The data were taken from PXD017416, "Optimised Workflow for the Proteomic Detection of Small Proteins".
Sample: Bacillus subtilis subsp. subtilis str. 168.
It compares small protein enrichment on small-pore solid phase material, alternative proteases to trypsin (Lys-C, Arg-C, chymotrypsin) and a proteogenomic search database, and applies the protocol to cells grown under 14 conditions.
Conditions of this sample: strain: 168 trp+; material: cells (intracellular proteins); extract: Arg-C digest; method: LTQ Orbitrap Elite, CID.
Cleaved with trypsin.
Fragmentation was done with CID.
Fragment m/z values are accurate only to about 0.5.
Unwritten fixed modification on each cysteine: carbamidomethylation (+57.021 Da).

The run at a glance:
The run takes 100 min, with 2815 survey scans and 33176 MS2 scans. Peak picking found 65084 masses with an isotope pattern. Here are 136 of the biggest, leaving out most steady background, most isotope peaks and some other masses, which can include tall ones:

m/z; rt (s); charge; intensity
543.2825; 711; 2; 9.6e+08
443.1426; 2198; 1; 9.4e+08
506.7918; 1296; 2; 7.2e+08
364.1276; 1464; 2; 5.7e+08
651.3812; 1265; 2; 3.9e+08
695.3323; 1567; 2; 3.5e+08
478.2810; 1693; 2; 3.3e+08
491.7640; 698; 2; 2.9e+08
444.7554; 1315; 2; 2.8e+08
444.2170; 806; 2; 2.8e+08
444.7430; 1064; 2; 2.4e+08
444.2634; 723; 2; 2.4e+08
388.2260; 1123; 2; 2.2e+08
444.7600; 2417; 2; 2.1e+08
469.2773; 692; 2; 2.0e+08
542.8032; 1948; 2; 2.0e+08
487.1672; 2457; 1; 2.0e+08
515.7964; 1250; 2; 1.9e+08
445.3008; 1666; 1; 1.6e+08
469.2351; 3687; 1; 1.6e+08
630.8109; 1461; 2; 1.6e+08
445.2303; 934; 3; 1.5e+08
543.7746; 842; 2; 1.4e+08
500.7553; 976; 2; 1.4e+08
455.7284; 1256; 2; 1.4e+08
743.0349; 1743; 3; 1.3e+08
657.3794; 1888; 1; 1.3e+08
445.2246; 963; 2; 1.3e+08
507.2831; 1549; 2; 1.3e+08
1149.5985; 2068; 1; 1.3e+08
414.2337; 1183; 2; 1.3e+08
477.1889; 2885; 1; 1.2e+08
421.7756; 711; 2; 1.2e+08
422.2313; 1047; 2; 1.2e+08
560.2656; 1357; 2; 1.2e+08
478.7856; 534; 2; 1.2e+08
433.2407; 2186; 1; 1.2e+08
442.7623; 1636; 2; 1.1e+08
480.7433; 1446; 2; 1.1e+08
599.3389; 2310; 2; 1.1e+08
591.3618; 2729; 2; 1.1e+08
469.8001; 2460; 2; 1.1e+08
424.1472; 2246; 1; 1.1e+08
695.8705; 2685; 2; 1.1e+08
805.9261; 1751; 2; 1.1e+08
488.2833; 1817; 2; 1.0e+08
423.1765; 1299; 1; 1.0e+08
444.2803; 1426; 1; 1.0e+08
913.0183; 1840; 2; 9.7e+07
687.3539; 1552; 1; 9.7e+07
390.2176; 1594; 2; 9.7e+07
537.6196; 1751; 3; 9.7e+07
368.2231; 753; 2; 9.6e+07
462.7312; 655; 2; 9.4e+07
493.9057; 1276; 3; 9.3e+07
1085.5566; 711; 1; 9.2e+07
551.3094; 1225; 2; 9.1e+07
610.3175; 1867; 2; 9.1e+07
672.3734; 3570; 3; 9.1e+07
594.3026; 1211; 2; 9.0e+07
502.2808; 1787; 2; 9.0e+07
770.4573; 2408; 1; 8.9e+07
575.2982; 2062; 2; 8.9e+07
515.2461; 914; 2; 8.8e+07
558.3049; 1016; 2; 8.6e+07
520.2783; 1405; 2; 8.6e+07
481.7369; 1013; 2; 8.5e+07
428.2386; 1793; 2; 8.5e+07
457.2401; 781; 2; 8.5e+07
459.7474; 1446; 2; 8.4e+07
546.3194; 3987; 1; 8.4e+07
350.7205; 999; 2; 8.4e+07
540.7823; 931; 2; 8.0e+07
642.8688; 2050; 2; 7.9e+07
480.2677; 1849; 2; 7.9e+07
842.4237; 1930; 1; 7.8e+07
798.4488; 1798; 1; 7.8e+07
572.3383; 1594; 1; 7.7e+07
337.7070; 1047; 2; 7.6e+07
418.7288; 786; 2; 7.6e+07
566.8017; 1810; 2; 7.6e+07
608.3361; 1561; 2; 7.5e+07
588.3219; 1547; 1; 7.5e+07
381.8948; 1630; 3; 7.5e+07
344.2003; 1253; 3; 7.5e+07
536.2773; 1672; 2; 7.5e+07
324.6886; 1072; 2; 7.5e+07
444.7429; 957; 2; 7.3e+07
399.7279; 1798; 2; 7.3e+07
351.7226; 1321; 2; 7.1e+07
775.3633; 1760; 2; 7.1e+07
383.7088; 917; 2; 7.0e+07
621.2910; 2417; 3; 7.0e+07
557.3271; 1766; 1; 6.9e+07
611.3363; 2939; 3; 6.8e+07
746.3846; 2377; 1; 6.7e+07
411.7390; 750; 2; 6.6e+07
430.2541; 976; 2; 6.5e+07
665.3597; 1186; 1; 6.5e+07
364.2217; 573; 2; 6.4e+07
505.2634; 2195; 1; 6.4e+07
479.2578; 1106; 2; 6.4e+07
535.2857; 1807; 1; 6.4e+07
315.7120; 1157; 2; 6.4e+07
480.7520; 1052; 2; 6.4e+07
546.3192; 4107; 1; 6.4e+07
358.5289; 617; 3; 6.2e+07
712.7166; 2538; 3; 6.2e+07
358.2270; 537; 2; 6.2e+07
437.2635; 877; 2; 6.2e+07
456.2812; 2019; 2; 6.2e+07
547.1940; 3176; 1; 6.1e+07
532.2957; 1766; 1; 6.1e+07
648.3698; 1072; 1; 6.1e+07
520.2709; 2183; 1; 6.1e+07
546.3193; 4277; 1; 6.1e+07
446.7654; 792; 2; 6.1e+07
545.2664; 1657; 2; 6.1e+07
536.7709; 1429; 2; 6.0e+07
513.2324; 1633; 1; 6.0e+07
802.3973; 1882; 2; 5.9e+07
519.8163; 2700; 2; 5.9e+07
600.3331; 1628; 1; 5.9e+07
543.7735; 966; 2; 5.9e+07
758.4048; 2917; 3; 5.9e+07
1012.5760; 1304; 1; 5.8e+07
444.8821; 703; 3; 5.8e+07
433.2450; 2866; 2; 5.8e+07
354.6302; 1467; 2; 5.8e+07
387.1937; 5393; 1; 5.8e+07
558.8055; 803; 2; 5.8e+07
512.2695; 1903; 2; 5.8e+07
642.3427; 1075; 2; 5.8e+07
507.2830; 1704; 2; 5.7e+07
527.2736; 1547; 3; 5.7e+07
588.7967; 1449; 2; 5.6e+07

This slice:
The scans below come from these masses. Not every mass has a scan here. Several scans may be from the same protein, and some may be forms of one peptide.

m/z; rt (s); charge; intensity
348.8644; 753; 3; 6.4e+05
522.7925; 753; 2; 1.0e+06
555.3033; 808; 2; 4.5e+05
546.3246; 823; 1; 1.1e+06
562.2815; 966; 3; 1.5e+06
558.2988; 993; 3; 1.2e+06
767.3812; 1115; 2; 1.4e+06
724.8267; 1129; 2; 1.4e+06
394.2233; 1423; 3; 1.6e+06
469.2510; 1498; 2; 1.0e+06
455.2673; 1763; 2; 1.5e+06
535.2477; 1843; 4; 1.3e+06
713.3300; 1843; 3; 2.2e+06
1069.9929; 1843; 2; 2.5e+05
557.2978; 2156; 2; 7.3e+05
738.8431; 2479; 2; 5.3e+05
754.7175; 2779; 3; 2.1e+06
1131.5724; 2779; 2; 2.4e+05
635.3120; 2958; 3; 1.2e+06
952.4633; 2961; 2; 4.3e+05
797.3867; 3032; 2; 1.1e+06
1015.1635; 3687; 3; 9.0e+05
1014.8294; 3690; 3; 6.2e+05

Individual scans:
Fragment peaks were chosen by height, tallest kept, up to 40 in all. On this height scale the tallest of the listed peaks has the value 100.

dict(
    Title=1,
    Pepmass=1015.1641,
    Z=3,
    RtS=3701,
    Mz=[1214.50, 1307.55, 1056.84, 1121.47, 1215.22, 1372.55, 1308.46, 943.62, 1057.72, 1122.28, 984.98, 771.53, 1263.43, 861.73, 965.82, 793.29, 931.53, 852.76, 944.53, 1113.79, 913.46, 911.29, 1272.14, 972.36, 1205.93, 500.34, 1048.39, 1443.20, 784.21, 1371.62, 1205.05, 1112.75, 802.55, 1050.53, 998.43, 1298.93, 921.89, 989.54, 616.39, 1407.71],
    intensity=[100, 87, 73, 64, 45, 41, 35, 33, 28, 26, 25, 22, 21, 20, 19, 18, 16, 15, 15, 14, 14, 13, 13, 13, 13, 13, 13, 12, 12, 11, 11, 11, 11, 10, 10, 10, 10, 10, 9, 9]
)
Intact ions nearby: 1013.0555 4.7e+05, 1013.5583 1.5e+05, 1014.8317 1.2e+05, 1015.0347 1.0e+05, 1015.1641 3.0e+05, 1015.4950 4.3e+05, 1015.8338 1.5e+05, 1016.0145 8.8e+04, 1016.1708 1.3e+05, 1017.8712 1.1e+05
Top hit: SAAAEWWEGSFVHPFVQ(deam)GIGN(deam)GTLPIDR [tentative, 55%] or SAAAEWWEGSFVHPFVQGIGN(deam)GTLPIDR as its M+1 isotope [speculative, 25%] or SAAAEWWEGSFVHPFVQGIGDGTLPIDR as its M+1 isotope [speculative, 5%]
Protein: a variant or close relative of Aminopyrimidine aminohydrolase (tenA, P25052), if the peptide is right
What each peak is under the best match: y4 at 500.34, y7 +GTL at 771.53, y9 +GN(deam) at 943.62, y11 +GI at 1113.79, y18^2 at 984.98, y21^2 +EGS at 1121.47, y22^2 +W at 1214.50, y23^2 +W at 1307.55, y24^2 +E at 1372.55, y25^2 +A at 1407.71, y26^2 +A at 1443.20, b6 at 616.39, b7 +W at 802.55, b8 +E at 931.53, y20-H2O^2 at 1048.39, y21-H2O^2 at 1112.75, y22-H2O^2 at 1205.93, y23-H2O^2 at 1298.93, b8-H2O at 913.46, y10 or y20^2 at 1056.84, y9 isotope at 944.53

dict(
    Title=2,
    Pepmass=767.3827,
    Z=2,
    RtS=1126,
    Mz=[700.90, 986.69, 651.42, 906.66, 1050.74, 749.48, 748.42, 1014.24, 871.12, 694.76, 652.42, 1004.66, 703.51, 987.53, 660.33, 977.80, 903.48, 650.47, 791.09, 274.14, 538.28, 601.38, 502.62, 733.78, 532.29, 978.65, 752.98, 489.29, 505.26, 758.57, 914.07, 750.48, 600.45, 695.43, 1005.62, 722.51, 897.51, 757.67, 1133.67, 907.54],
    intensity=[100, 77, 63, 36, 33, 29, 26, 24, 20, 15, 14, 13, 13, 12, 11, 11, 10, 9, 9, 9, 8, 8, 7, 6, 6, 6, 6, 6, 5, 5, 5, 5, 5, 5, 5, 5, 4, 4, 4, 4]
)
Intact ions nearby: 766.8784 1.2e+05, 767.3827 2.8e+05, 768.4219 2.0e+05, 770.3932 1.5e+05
Top hit: none found

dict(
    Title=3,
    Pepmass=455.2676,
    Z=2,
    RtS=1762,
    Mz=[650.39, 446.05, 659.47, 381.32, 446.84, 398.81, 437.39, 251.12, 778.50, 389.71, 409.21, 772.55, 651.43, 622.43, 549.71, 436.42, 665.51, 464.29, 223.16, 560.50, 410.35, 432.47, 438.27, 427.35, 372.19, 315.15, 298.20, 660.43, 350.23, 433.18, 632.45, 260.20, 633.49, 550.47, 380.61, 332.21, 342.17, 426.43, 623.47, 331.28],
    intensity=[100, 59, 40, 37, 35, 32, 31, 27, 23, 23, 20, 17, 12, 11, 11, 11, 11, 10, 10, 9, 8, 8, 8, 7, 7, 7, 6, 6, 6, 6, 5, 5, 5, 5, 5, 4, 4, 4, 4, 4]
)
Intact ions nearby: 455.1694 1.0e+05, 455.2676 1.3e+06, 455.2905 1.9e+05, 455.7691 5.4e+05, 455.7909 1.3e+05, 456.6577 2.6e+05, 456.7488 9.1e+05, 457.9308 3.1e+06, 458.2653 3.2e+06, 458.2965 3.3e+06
Top hit: HLVNWKL [firm, 99%]
Protein: Transcription antitermination protein NusB (nusB, P54520)
What each peak is: y2 +KL at 260.20, y4 +NW at 560.50, y5 +V at 659.47, y6 +L at 772.55, b2 +HL at 251.12, b3 +V at 350.23, b4 +N at 464.29, b5 +W at 650.39, b6 +K at 778.50, b3-H2O at 332.21, b5-H2O at 632.45, a2 at 223.16, a5 at 622.43, precursor-H2O^2 at 446.05, b5 isotope at 651.43, y5 isotope at 660.43

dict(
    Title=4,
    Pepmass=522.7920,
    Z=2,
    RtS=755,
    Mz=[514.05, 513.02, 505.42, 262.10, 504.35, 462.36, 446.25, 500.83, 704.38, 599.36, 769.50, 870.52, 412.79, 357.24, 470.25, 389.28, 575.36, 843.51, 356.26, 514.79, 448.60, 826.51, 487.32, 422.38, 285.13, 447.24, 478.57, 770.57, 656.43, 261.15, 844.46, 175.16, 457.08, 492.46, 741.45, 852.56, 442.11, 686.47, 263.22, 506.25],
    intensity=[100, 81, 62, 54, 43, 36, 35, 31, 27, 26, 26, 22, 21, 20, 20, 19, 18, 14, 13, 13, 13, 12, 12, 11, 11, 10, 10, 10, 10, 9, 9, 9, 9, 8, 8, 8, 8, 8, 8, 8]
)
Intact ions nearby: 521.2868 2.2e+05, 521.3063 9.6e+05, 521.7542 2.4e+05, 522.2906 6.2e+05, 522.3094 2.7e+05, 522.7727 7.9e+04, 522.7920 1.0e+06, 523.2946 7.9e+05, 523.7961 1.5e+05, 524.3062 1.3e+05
Top hit: ALREEGITR [firm, 99%]
Protein: Uncharacterized protein YjjA (yjjA, O34394)
What each peak is: y1 +R at 175.16, y3 +IT at 389.28, y4 +G at 446.25, y5 +E at 575.36, y6 +E at 704.38, y8^2 +LR at 487.32, b4 at 470.25, b5 +E at 599.36, b6 +G at 656.43, b7 +I at 769.50, b8 +T at 870.52, y7-NH3 at 843.51, b8-H2O at 852.56, a7 at 741.45, precursor-H2O^2 at 514.05, y4 isotope at 447.24, b7 isotope at 770.57, y7-NH3 isotope at 844.46

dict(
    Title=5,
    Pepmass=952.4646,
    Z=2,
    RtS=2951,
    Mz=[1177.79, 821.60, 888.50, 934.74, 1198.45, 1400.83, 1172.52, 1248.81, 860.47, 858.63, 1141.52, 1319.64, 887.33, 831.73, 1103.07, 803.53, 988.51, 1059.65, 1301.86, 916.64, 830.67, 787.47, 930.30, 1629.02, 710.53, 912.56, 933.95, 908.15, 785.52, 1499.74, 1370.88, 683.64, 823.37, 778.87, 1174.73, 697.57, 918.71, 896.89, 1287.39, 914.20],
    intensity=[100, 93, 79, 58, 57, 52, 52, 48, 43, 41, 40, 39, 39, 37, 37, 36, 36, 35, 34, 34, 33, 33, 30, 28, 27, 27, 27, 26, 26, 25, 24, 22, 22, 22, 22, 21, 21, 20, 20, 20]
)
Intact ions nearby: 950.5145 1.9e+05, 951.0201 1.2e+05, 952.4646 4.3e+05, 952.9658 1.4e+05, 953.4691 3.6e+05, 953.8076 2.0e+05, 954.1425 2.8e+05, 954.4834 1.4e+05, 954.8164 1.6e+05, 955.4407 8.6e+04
Top hit: MGAMIVELAKYYEEKE [firm, 99%]
Protein: Uncharacterized protein YjjA (yjjA, O34394)
What each peak is: y5 at 697.57, y6 +Y at 860.47, y7 +K at 988.51, y8 +A at 1059.65, y9 +L at 1172.52, y10 +E at 1301.86, y11 +V at 1400.83, y13^2 +MI at 823.37, y14^2 +A at 858.63, y15^2 +G at 887.33, b9 at 916.64, b12 +KYY at 1370.88, b13 +E at 1499.74, b14 +E at 1629.02

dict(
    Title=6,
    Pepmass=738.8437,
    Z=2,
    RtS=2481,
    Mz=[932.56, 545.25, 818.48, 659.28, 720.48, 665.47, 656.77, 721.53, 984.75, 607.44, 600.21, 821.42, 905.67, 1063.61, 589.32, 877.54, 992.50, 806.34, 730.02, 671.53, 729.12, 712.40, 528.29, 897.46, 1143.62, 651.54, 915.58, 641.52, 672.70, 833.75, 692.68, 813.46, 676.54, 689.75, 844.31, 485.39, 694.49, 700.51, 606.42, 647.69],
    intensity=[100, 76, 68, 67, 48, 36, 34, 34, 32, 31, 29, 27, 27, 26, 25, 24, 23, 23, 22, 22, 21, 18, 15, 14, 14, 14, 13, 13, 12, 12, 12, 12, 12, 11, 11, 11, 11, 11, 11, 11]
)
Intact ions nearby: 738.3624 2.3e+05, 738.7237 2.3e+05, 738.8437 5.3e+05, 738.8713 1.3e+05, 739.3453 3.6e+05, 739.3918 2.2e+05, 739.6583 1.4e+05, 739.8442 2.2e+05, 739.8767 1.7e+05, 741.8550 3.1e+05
Top hit: GKSVLDAFNPNGEE [firm, 99%]
Protein: Anti-sigma-W factor RsiW (rsiW, Q45588)
What each peak is: y5 at 545.25, y6 +N at 659.28, y7 +F at 806.34, y8 +A at 877.54, y9 +D at 992.50, b5 at 485.39, b7 +DA at 671.53, b8 +F at 818.48, b9 +N at 932.56, b11 +PN at 1143.62, b13^2 +GE at 665.47, b9-NH3 at 915.58, precursor-H2O^2 at 730.02, b7 isotope at 672.70

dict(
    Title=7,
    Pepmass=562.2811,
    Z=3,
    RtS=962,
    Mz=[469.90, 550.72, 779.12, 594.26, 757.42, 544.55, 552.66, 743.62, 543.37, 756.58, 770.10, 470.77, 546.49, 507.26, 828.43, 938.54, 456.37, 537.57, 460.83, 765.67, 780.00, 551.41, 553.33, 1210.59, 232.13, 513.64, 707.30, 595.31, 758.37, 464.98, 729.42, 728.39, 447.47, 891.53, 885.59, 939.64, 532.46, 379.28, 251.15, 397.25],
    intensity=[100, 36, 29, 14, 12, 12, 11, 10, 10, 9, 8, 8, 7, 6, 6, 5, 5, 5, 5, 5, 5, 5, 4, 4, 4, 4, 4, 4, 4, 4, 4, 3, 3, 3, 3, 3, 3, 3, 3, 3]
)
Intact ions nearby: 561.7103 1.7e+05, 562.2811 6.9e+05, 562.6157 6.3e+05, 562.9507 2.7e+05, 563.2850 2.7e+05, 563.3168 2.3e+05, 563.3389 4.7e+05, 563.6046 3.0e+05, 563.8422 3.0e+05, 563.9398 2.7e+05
Top hit: KAFKPSPTAYSYTSH [firm, 99%]
Protein: Aminopyrimidine aminohydrolase (tenA, P25052)
What each peak is: y4 at 507.26, y5 +S at 594.26, y6 +Y at 757.42, y7 +A at 828.43, y11 at 1210.59, y13^2 +FK at 743.62, y14^2 +A at 779.12, b9^2 at 464.98, b10^2 +Y at 546.49, b14^2 at 765.67, y14-H2O^2 at 770.10, b7 or b14-H2O^2 at 756.58, y5 isotope at 595.31, y6 isotope at 758.37

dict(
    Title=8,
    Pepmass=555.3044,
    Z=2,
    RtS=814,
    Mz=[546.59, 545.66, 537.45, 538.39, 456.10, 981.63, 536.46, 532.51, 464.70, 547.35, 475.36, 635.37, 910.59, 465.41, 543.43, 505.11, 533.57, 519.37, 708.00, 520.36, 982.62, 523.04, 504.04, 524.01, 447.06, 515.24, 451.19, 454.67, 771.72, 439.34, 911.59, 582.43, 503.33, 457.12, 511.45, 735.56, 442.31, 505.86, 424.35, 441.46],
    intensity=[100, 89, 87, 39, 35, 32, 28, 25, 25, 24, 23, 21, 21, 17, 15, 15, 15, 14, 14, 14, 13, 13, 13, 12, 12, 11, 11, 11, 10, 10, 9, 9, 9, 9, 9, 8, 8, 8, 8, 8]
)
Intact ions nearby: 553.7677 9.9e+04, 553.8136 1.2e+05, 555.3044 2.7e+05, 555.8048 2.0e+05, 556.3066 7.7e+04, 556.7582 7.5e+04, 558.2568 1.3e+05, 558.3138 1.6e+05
Top hit: KAFKPSPTAY [firm, 99%]
Protein: Aminopyrimidine aminohydrolase (tenA, P25052)
What each peak is: y4 at 451.19, y5 +S at 538.39, y6 +P at 635.37, y8 +FK at 910.59, y8^2 at 456.10, y9 +A at 981.63, b4 at 475.36, precursor-H2O^2 at 546.59, y9 isotope at 982.62

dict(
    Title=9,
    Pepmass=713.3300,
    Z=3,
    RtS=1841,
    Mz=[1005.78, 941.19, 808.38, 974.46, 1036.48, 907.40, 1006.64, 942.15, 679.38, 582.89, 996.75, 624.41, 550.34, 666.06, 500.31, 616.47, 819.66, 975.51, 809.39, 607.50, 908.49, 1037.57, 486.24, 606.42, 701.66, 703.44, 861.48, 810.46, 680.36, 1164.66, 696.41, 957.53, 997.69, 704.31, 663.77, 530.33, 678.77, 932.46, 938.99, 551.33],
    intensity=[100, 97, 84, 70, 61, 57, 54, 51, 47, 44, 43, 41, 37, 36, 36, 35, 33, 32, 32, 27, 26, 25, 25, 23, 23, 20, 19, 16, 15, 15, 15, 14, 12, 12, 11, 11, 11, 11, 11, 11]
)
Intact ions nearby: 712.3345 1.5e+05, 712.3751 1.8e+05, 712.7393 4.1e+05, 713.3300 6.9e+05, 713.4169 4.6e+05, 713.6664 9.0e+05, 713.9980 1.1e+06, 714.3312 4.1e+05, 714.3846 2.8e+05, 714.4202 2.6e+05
Top hit: KEGWSDSAIKEVEECGASR [firm, 99%]
Protein: Aminopyrimidine aminohydrolase (tenA, P25052)
What each peak is: y5 at 550.34, y6 +E at 679.38, y7 +E at 808.38, y8 +V at 907.40, y9 +E at 1036.48, y10 +K at 1164.66, y10^2 at 582.89, y15^2 at 819.66, y17^2 +GW at 941.19, y18^2 +E at 1005.78, b6 at 703.44, b8 +SA at 861.48, b9 +I at 974.46, b11^2 +KE at 616.47, b12^2 +V at 666.06, b14^3 +EE at 530.33, b17^2 +CGA at 938.99, b11-H2O^2 at 607.50, y5 isotope at 551.33, y6 isotope at 680.36, y7 isotope at 809.39, y8 isotope at 908.49, b9 isotope at 975.51, y9 isotope at 1037.57

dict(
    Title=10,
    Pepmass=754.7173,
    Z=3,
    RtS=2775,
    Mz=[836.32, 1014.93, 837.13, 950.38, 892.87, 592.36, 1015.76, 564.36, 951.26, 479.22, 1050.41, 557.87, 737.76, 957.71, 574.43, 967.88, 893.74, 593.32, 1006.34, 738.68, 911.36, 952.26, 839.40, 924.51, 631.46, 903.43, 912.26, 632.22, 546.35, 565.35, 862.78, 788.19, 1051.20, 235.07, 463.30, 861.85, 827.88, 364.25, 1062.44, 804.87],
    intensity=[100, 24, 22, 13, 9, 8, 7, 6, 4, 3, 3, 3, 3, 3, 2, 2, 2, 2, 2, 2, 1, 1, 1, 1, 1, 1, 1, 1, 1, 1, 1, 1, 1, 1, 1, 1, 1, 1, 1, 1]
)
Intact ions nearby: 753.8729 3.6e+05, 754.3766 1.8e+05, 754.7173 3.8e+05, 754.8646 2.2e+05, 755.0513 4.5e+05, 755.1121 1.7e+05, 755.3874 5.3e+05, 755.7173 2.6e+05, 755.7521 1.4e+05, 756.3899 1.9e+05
Top hit: YAEDIPVNVSMNEAIELAKR [good, 90%]
Protein: Transcription antitermination protein NusB (nusB, P54520)
What each peak is: y13^2 at 737.76, y15^2 +PV at 836.32, y15^3 at 557.87, y16^2 +I at 892.87, y17^2 +D at 950.38, y18^2 +E at 1014.93, y19^2 +A at 1050.41, b4 at 479.22, b5 +I at 592.36, b5-H2O at 574.43, a5 at 564.36, b5 isotope at 593.32

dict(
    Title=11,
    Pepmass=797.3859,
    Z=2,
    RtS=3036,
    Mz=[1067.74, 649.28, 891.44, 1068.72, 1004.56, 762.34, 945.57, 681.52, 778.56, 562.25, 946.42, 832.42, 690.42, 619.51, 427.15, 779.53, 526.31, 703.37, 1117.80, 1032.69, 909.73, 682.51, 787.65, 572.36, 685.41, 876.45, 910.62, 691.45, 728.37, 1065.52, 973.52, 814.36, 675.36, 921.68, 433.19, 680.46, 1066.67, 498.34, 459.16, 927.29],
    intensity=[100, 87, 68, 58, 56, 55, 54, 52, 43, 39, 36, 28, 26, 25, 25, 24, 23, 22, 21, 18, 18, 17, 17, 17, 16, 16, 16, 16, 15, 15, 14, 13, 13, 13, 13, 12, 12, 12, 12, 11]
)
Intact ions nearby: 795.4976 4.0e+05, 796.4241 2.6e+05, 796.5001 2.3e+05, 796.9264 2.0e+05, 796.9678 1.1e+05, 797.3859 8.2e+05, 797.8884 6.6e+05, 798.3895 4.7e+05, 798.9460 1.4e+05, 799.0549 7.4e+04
Top hit: EFAELLEISEEER [firm, 99%]
Protein: Aminopyrimidine aminohydrolase (tenA, P25052)
What each peak is: y3 +EER at 433.19, y4 +E at 562.25, y5 +S at 649.28, y6 +I at 762.34, y7 +E at 891.44, y8 +L at 1004.56, b6 at 703.37, b7 +E at 832.42, b8 +I at 945.57, b9 +S at 1032.69, b4-H2O at 459.16, b5-H2O at 572.36, b6-H2O at 685.41, b7-H2O at 814.36, a6 at 675.36, b8 isotope at 946.42

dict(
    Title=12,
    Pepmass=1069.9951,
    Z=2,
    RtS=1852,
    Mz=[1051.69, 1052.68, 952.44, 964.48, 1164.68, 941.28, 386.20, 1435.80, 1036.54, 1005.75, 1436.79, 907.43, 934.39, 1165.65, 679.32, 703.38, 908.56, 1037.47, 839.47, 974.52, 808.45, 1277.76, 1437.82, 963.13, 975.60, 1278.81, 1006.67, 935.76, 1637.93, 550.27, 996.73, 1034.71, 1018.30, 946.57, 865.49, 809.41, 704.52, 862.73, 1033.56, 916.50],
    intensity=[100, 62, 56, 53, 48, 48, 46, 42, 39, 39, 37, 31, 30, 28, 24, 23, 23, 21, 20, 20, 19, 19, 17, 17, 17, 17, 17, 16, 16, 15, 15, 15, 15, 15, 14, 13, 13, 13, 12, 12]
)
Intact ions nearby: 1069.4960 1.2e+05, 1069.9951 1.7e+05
Top hit: KEGWSDSAIKEVEECGASR as its M+1 isotope [firm, 99%]
Protein: Aminopyrimidine aminohydrolase (tenA, P25052)
What each peak is: y5 at 550.27, y6 +E at 679.32, y7 +E at 808.45, y8 +V at 907.43, y9 +E at 1036.54, y10 +K at 1164.68, y11 +I at 1277.76, y13 +SA at 1435.80, y15 +SD at 1637.93, y17^2 +GW at 941.28, y18^2 +E at 1005.75, b6 at 703.38, b9 +SAI at 974.52, y18-H2O^2 at 996.73, a9 at 946.57, b6 isotope at 704.52, y8 isotope at 908.56, y9 isotope at 1037.47, y10 isotope at 1165.65, y11 isotope at 1278.81, y13 isotope at 1436.79

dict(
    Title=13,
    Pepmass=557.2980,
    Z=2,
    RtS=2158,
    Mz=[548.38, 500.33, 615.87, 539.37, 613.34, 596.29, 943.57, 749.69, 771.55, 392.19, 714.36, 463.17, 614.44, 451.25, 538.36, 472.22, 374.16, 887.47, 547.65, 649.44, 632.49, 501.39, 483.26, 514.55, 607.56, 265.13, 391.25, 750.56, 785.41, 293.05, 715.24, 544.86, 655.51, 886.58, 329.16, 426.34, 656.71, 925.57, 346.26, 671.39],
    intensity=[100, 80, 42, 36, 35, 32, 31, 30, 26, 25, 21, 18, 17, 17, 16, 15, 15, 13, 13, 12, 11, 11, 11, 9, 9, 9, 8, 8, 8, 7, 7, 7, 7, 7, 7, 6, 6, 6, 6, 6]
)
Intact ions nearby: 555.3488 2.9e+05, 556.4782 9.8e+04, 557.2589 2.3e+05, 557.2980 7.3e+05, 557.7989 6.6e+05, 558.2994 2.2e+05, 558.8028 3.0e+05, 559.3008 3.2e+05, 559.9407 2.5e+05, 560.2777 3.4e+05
Top hit: GIGDGTLPIDR [firm, 99%]
Protein: Aminopyrimidine aminohydrolase (tenA, P25052)
What each peak is: y4 at 500.33, y5 +L at 613.34, y6 +T at 714.36, y7 +G at 771.55, y8 +D at 886.58, y9 +G at 943.57, b7 at 614.44, y9-H2O at 925.57, b6-H2O at 483.26, precursor-H2O^2 at 548.38, y6 isotope at 715.24

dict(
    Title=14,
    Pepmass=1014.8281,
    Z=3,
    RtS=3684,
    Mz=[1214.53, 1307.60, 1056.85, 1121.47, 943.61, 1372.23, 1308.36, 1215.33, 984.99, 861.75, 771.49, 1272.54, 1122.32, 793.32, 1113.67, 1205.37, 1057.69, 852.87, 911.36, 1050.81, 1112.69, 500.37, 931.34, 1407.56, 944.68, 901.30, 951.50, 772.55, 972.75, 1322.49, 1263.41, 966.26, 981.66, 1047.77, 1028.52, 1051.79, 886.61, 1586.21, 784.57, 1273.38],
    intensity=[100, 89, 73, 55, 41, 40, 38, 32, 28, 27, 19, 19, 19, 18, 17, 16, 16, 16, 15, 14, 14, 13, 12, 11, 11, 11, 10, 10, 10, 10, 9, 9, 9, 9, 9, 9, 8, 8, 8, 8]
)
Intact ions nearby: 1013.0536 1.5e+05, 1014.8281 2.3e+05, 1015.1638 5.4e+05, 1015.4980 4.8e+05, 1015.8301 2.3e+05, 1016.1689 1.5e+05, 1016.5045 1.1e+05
Relative to scan 13, the neutral mass is about 1928.88 Da heavier. Shared peaks include scan 13's y4, y7, y8 and y9.
Top hit: SAAAEWWEGSFVHPFVQGIGDGTLPIDR [firm, 99%]
Protein: Aminopyrimidine aminohydrolase (tenA, P25052)
What each peak is: y4 at 500.37, y7 +GTL at 771.49, y8 +D at 886.61, y9 +G at 943.61, y11 +GI at 1113.67, y15^2 at 793.32, y16^2 +H at 861.75, y17^2 +V at 911.36, y19^2 +SF at 1028.52, y20^2 +G at 1056.85, y21^2 +E at 1121.47, y22^2 +W at 1214.53, y23^2 +W at 1307.60, y25^2 +AE at 1407.56, b8 at 931.34, b16^2 at 901.30, b19^2 +QGI at 1050.81, b24^2 at 1272.54, y20-H2O^2 at 1047.77, y22-H2O^2 at 1205.37, b24-H2O^2 at 1263.41, b18-H2O^2 or y18^2 at 984.99, y7 isotope at 772.55, y9 isotope at 944.68

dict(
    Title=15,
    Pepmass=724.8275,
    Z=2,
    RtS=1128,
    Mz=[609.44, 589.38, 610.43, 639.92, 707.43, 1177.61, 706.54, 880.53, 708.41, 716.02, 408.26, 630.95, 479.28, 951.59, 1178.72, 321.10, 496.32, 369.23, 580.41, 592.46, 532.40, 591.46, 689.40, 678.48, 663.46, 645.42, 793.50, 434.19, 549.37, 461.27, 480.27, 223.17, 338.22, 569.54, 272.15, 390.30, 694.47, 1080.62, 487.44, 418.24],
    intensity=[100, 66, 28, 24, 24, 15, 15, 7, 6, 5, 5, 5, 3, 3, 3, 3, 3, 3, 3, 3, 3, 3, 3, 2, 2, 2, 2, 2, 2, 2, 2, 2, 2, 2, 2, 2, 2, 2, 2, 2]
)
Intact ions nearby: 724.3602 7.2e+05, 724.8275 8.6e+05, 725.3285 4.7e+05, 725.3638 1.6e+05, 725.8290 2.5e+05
Top hit: GITPEASDEDGTTR [firm, 99%]
Protein: Uncharacterized protein YjjA (yjjA, O34394)
What each peak is: y5 at 549.37, y6 +E at 678.48, y8 +SD at 880.53, y9 +A at 951.59, y11 +PE at 1177.61, y11^2 at 589.38, y12^2 +T at 639.92, b4 at 369.23, y5-NH3 at 532.40, y11-H2O^2 at 580.41, y12-H2O^2 at 630.95, precursor-H2O^2 at 716.02, y11 isotope at 1178.72

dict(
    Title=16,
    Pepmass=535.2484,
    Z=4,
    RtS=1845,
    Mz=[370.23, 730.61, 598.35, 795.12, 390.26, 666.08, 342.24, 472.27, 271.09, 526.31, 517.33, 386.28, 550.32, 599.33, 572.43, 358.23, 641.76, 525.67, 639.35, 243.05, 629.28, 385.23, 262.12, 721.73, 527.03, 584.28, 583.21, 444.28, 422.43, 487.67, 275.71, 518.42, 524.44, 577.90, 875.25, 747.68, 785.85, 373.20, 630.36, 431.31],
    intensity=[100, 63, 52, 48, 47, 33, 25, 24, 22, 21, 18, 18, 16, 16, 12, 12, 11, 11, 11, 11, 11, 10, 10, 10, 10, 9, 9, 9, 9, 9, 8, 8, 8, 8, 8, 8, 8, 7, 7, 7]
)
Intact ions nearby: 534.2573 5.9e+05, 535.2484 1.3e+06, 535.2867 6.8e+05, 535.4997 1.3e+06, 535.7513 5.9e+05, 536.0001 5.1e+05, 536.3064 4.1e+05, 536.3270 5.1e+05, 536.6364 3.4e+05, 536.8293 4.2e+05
Same neutral mass as scan 9, in a different charge state and at about the same time. Recurring here: scan 9's b12^2, y5 and y10^2.
Top hit: KEGWSDSAIKEVEECGASR [firm, 99%]
Protein: Aminopyrimidine aminohydrolase (tenA, P25052)
What each peak is: y2 +SR at 262.12, y4 +GA at 390.26, y5 +C at 550.32, y5^2 at 275.71, y10^2 at 583.21, y11^2 +I at 639.35, b8^2 at 431.31, b12^2 at 666.08, b13^2 +E at 730.61, b14^2 +E at 795.12, b15^2 +C at 875.25, y4-NH3 at 373.20, b14-H2O^2 at 785.85, b9^2 or b13^3 at 487.67

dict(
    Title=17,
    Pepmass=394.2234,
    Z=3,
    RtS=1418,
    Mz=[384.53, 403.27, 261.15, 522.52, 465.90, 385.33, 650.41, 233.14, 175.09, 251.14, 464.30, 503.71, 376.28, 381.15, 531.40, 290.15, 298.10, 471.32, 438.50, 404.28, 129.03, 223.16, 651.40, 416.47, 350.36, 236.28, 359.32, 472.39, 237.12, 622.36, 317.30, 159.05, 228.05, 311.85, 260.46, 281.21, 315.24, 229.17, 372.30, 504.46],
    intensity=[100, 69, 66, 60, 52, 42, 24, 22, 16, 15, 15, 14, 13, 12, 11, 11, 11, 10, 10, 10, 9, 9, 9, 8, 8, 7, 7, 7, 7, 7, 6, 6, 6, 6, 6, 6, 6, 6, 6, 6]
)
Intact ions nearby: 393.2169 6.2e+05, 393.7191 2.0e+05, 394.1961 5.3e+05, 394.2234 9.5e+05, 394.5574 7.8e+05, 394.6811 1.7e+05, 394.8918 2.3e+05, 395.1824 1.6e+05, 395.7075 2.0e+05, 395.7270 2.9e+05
Relative to scan 3, the neutral mass is about 271.13 Da heavier. The peaks in common include scan 3's b2, b4 and b5. Shifted by that mass: scan 3's y2 to 531.40 (y4 here).
Top hit: HLVNWKLDR [firm, 99%]
Protein: Transcription antitermination protein NusB (nusB, P54520)
What each peak is: y1 +R at 175.09, y2 +D at 290.15, y3 +L at 403.27, y4 +K at 531.40, y5^2 +W at 359.32, y6^2 +N at 416.47, y7^2 +V at 465.90, y8^2 +L at 522.52, b2 +HL at 251.14, b4 +VN at 464.30, b5 +W at 650.41, b7^3 +KL at 298.10, b8^2 +D at 503.71, a2 at 223.16, imm(W) at 159.05, y3 isotope at 404.28, b5 isotope at 651.40

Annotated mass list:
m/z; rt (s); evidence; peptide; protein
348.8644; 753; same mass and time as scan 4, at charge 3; ALREEGITR; yjjA
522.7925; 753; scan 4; ALREEGITR; yjjA
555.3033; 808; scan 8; KAFKPSPTAY; tenA
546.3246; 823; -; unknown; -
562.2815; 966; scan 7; KAFKPSPTAYSYTSH; tenA
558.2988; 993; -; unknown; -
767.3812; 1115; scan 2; unknown; -
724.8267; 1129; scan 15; GITPEASDEDGTTR; yjjA
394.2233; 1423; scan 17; HLVNWKLDR; nusB
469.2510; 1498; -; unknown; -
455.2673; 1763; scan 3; HLVNWKL; nusB
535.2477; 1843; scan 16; KEGWSDSAIKEVEECGASR; tenA
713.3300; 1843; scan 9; KEGWSDSAIKEVEECGASR; tenA
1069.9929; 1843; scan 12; KEGWSDSAIKEVEECGASR as its M+1 isotope; tenA
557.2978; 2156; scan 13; GIGDGTLPIDR; tenA
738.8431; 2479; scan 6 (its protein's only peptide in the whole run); GKSVLDAFNPNGEE; rsiW (rests on one peptide)
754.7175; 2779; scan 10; YAEDIPVNVSMNEAIELAKR; nusB
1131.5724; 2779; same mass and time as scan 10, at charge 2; YAEDIPVNVSMNEAIELAKR; nusB
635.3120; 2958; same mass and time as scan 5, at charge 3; MGAMIVELAKYYEEKE; yjjA
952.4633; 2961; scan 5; MGAMIVELAKYYEEKE; yjjA
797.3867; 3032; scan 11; EFAELLEISEEER; tenA
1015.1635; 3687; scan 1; SAAAEWWEGSFVHPFVQ(deam)GIGN(deam)GTLPIDR (uncertain); a variant or close relative of tenA, if the peptide is right
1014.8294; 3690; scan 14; SAAAEWWEGSFVHPFVQGIGDGTLPIDR; tenA

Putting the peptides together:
- Scans 3, 10 and 17: 3 peptides of Transcription antitermination protein NusB (nusB, P54520). These scans cover residues 62-70 and 88-107 of its 131 residues.
- Scans 4, 5 and 15: 3 peptides of Uncharacterized protein YjjA (yjjA, O34394). These scans cover residues 111-124, 238-246 and 255-270 of its 270 residues.
- Scans 7, 8, 9, 11, 12, 13, 14 and 16: 6 peptides of Aminopyrimidine aminohydrolase (tenA, P25052). These scans cover residues 9-36, 88-115 and 215-233 of its 236 residues. Scan 1 may belong here too.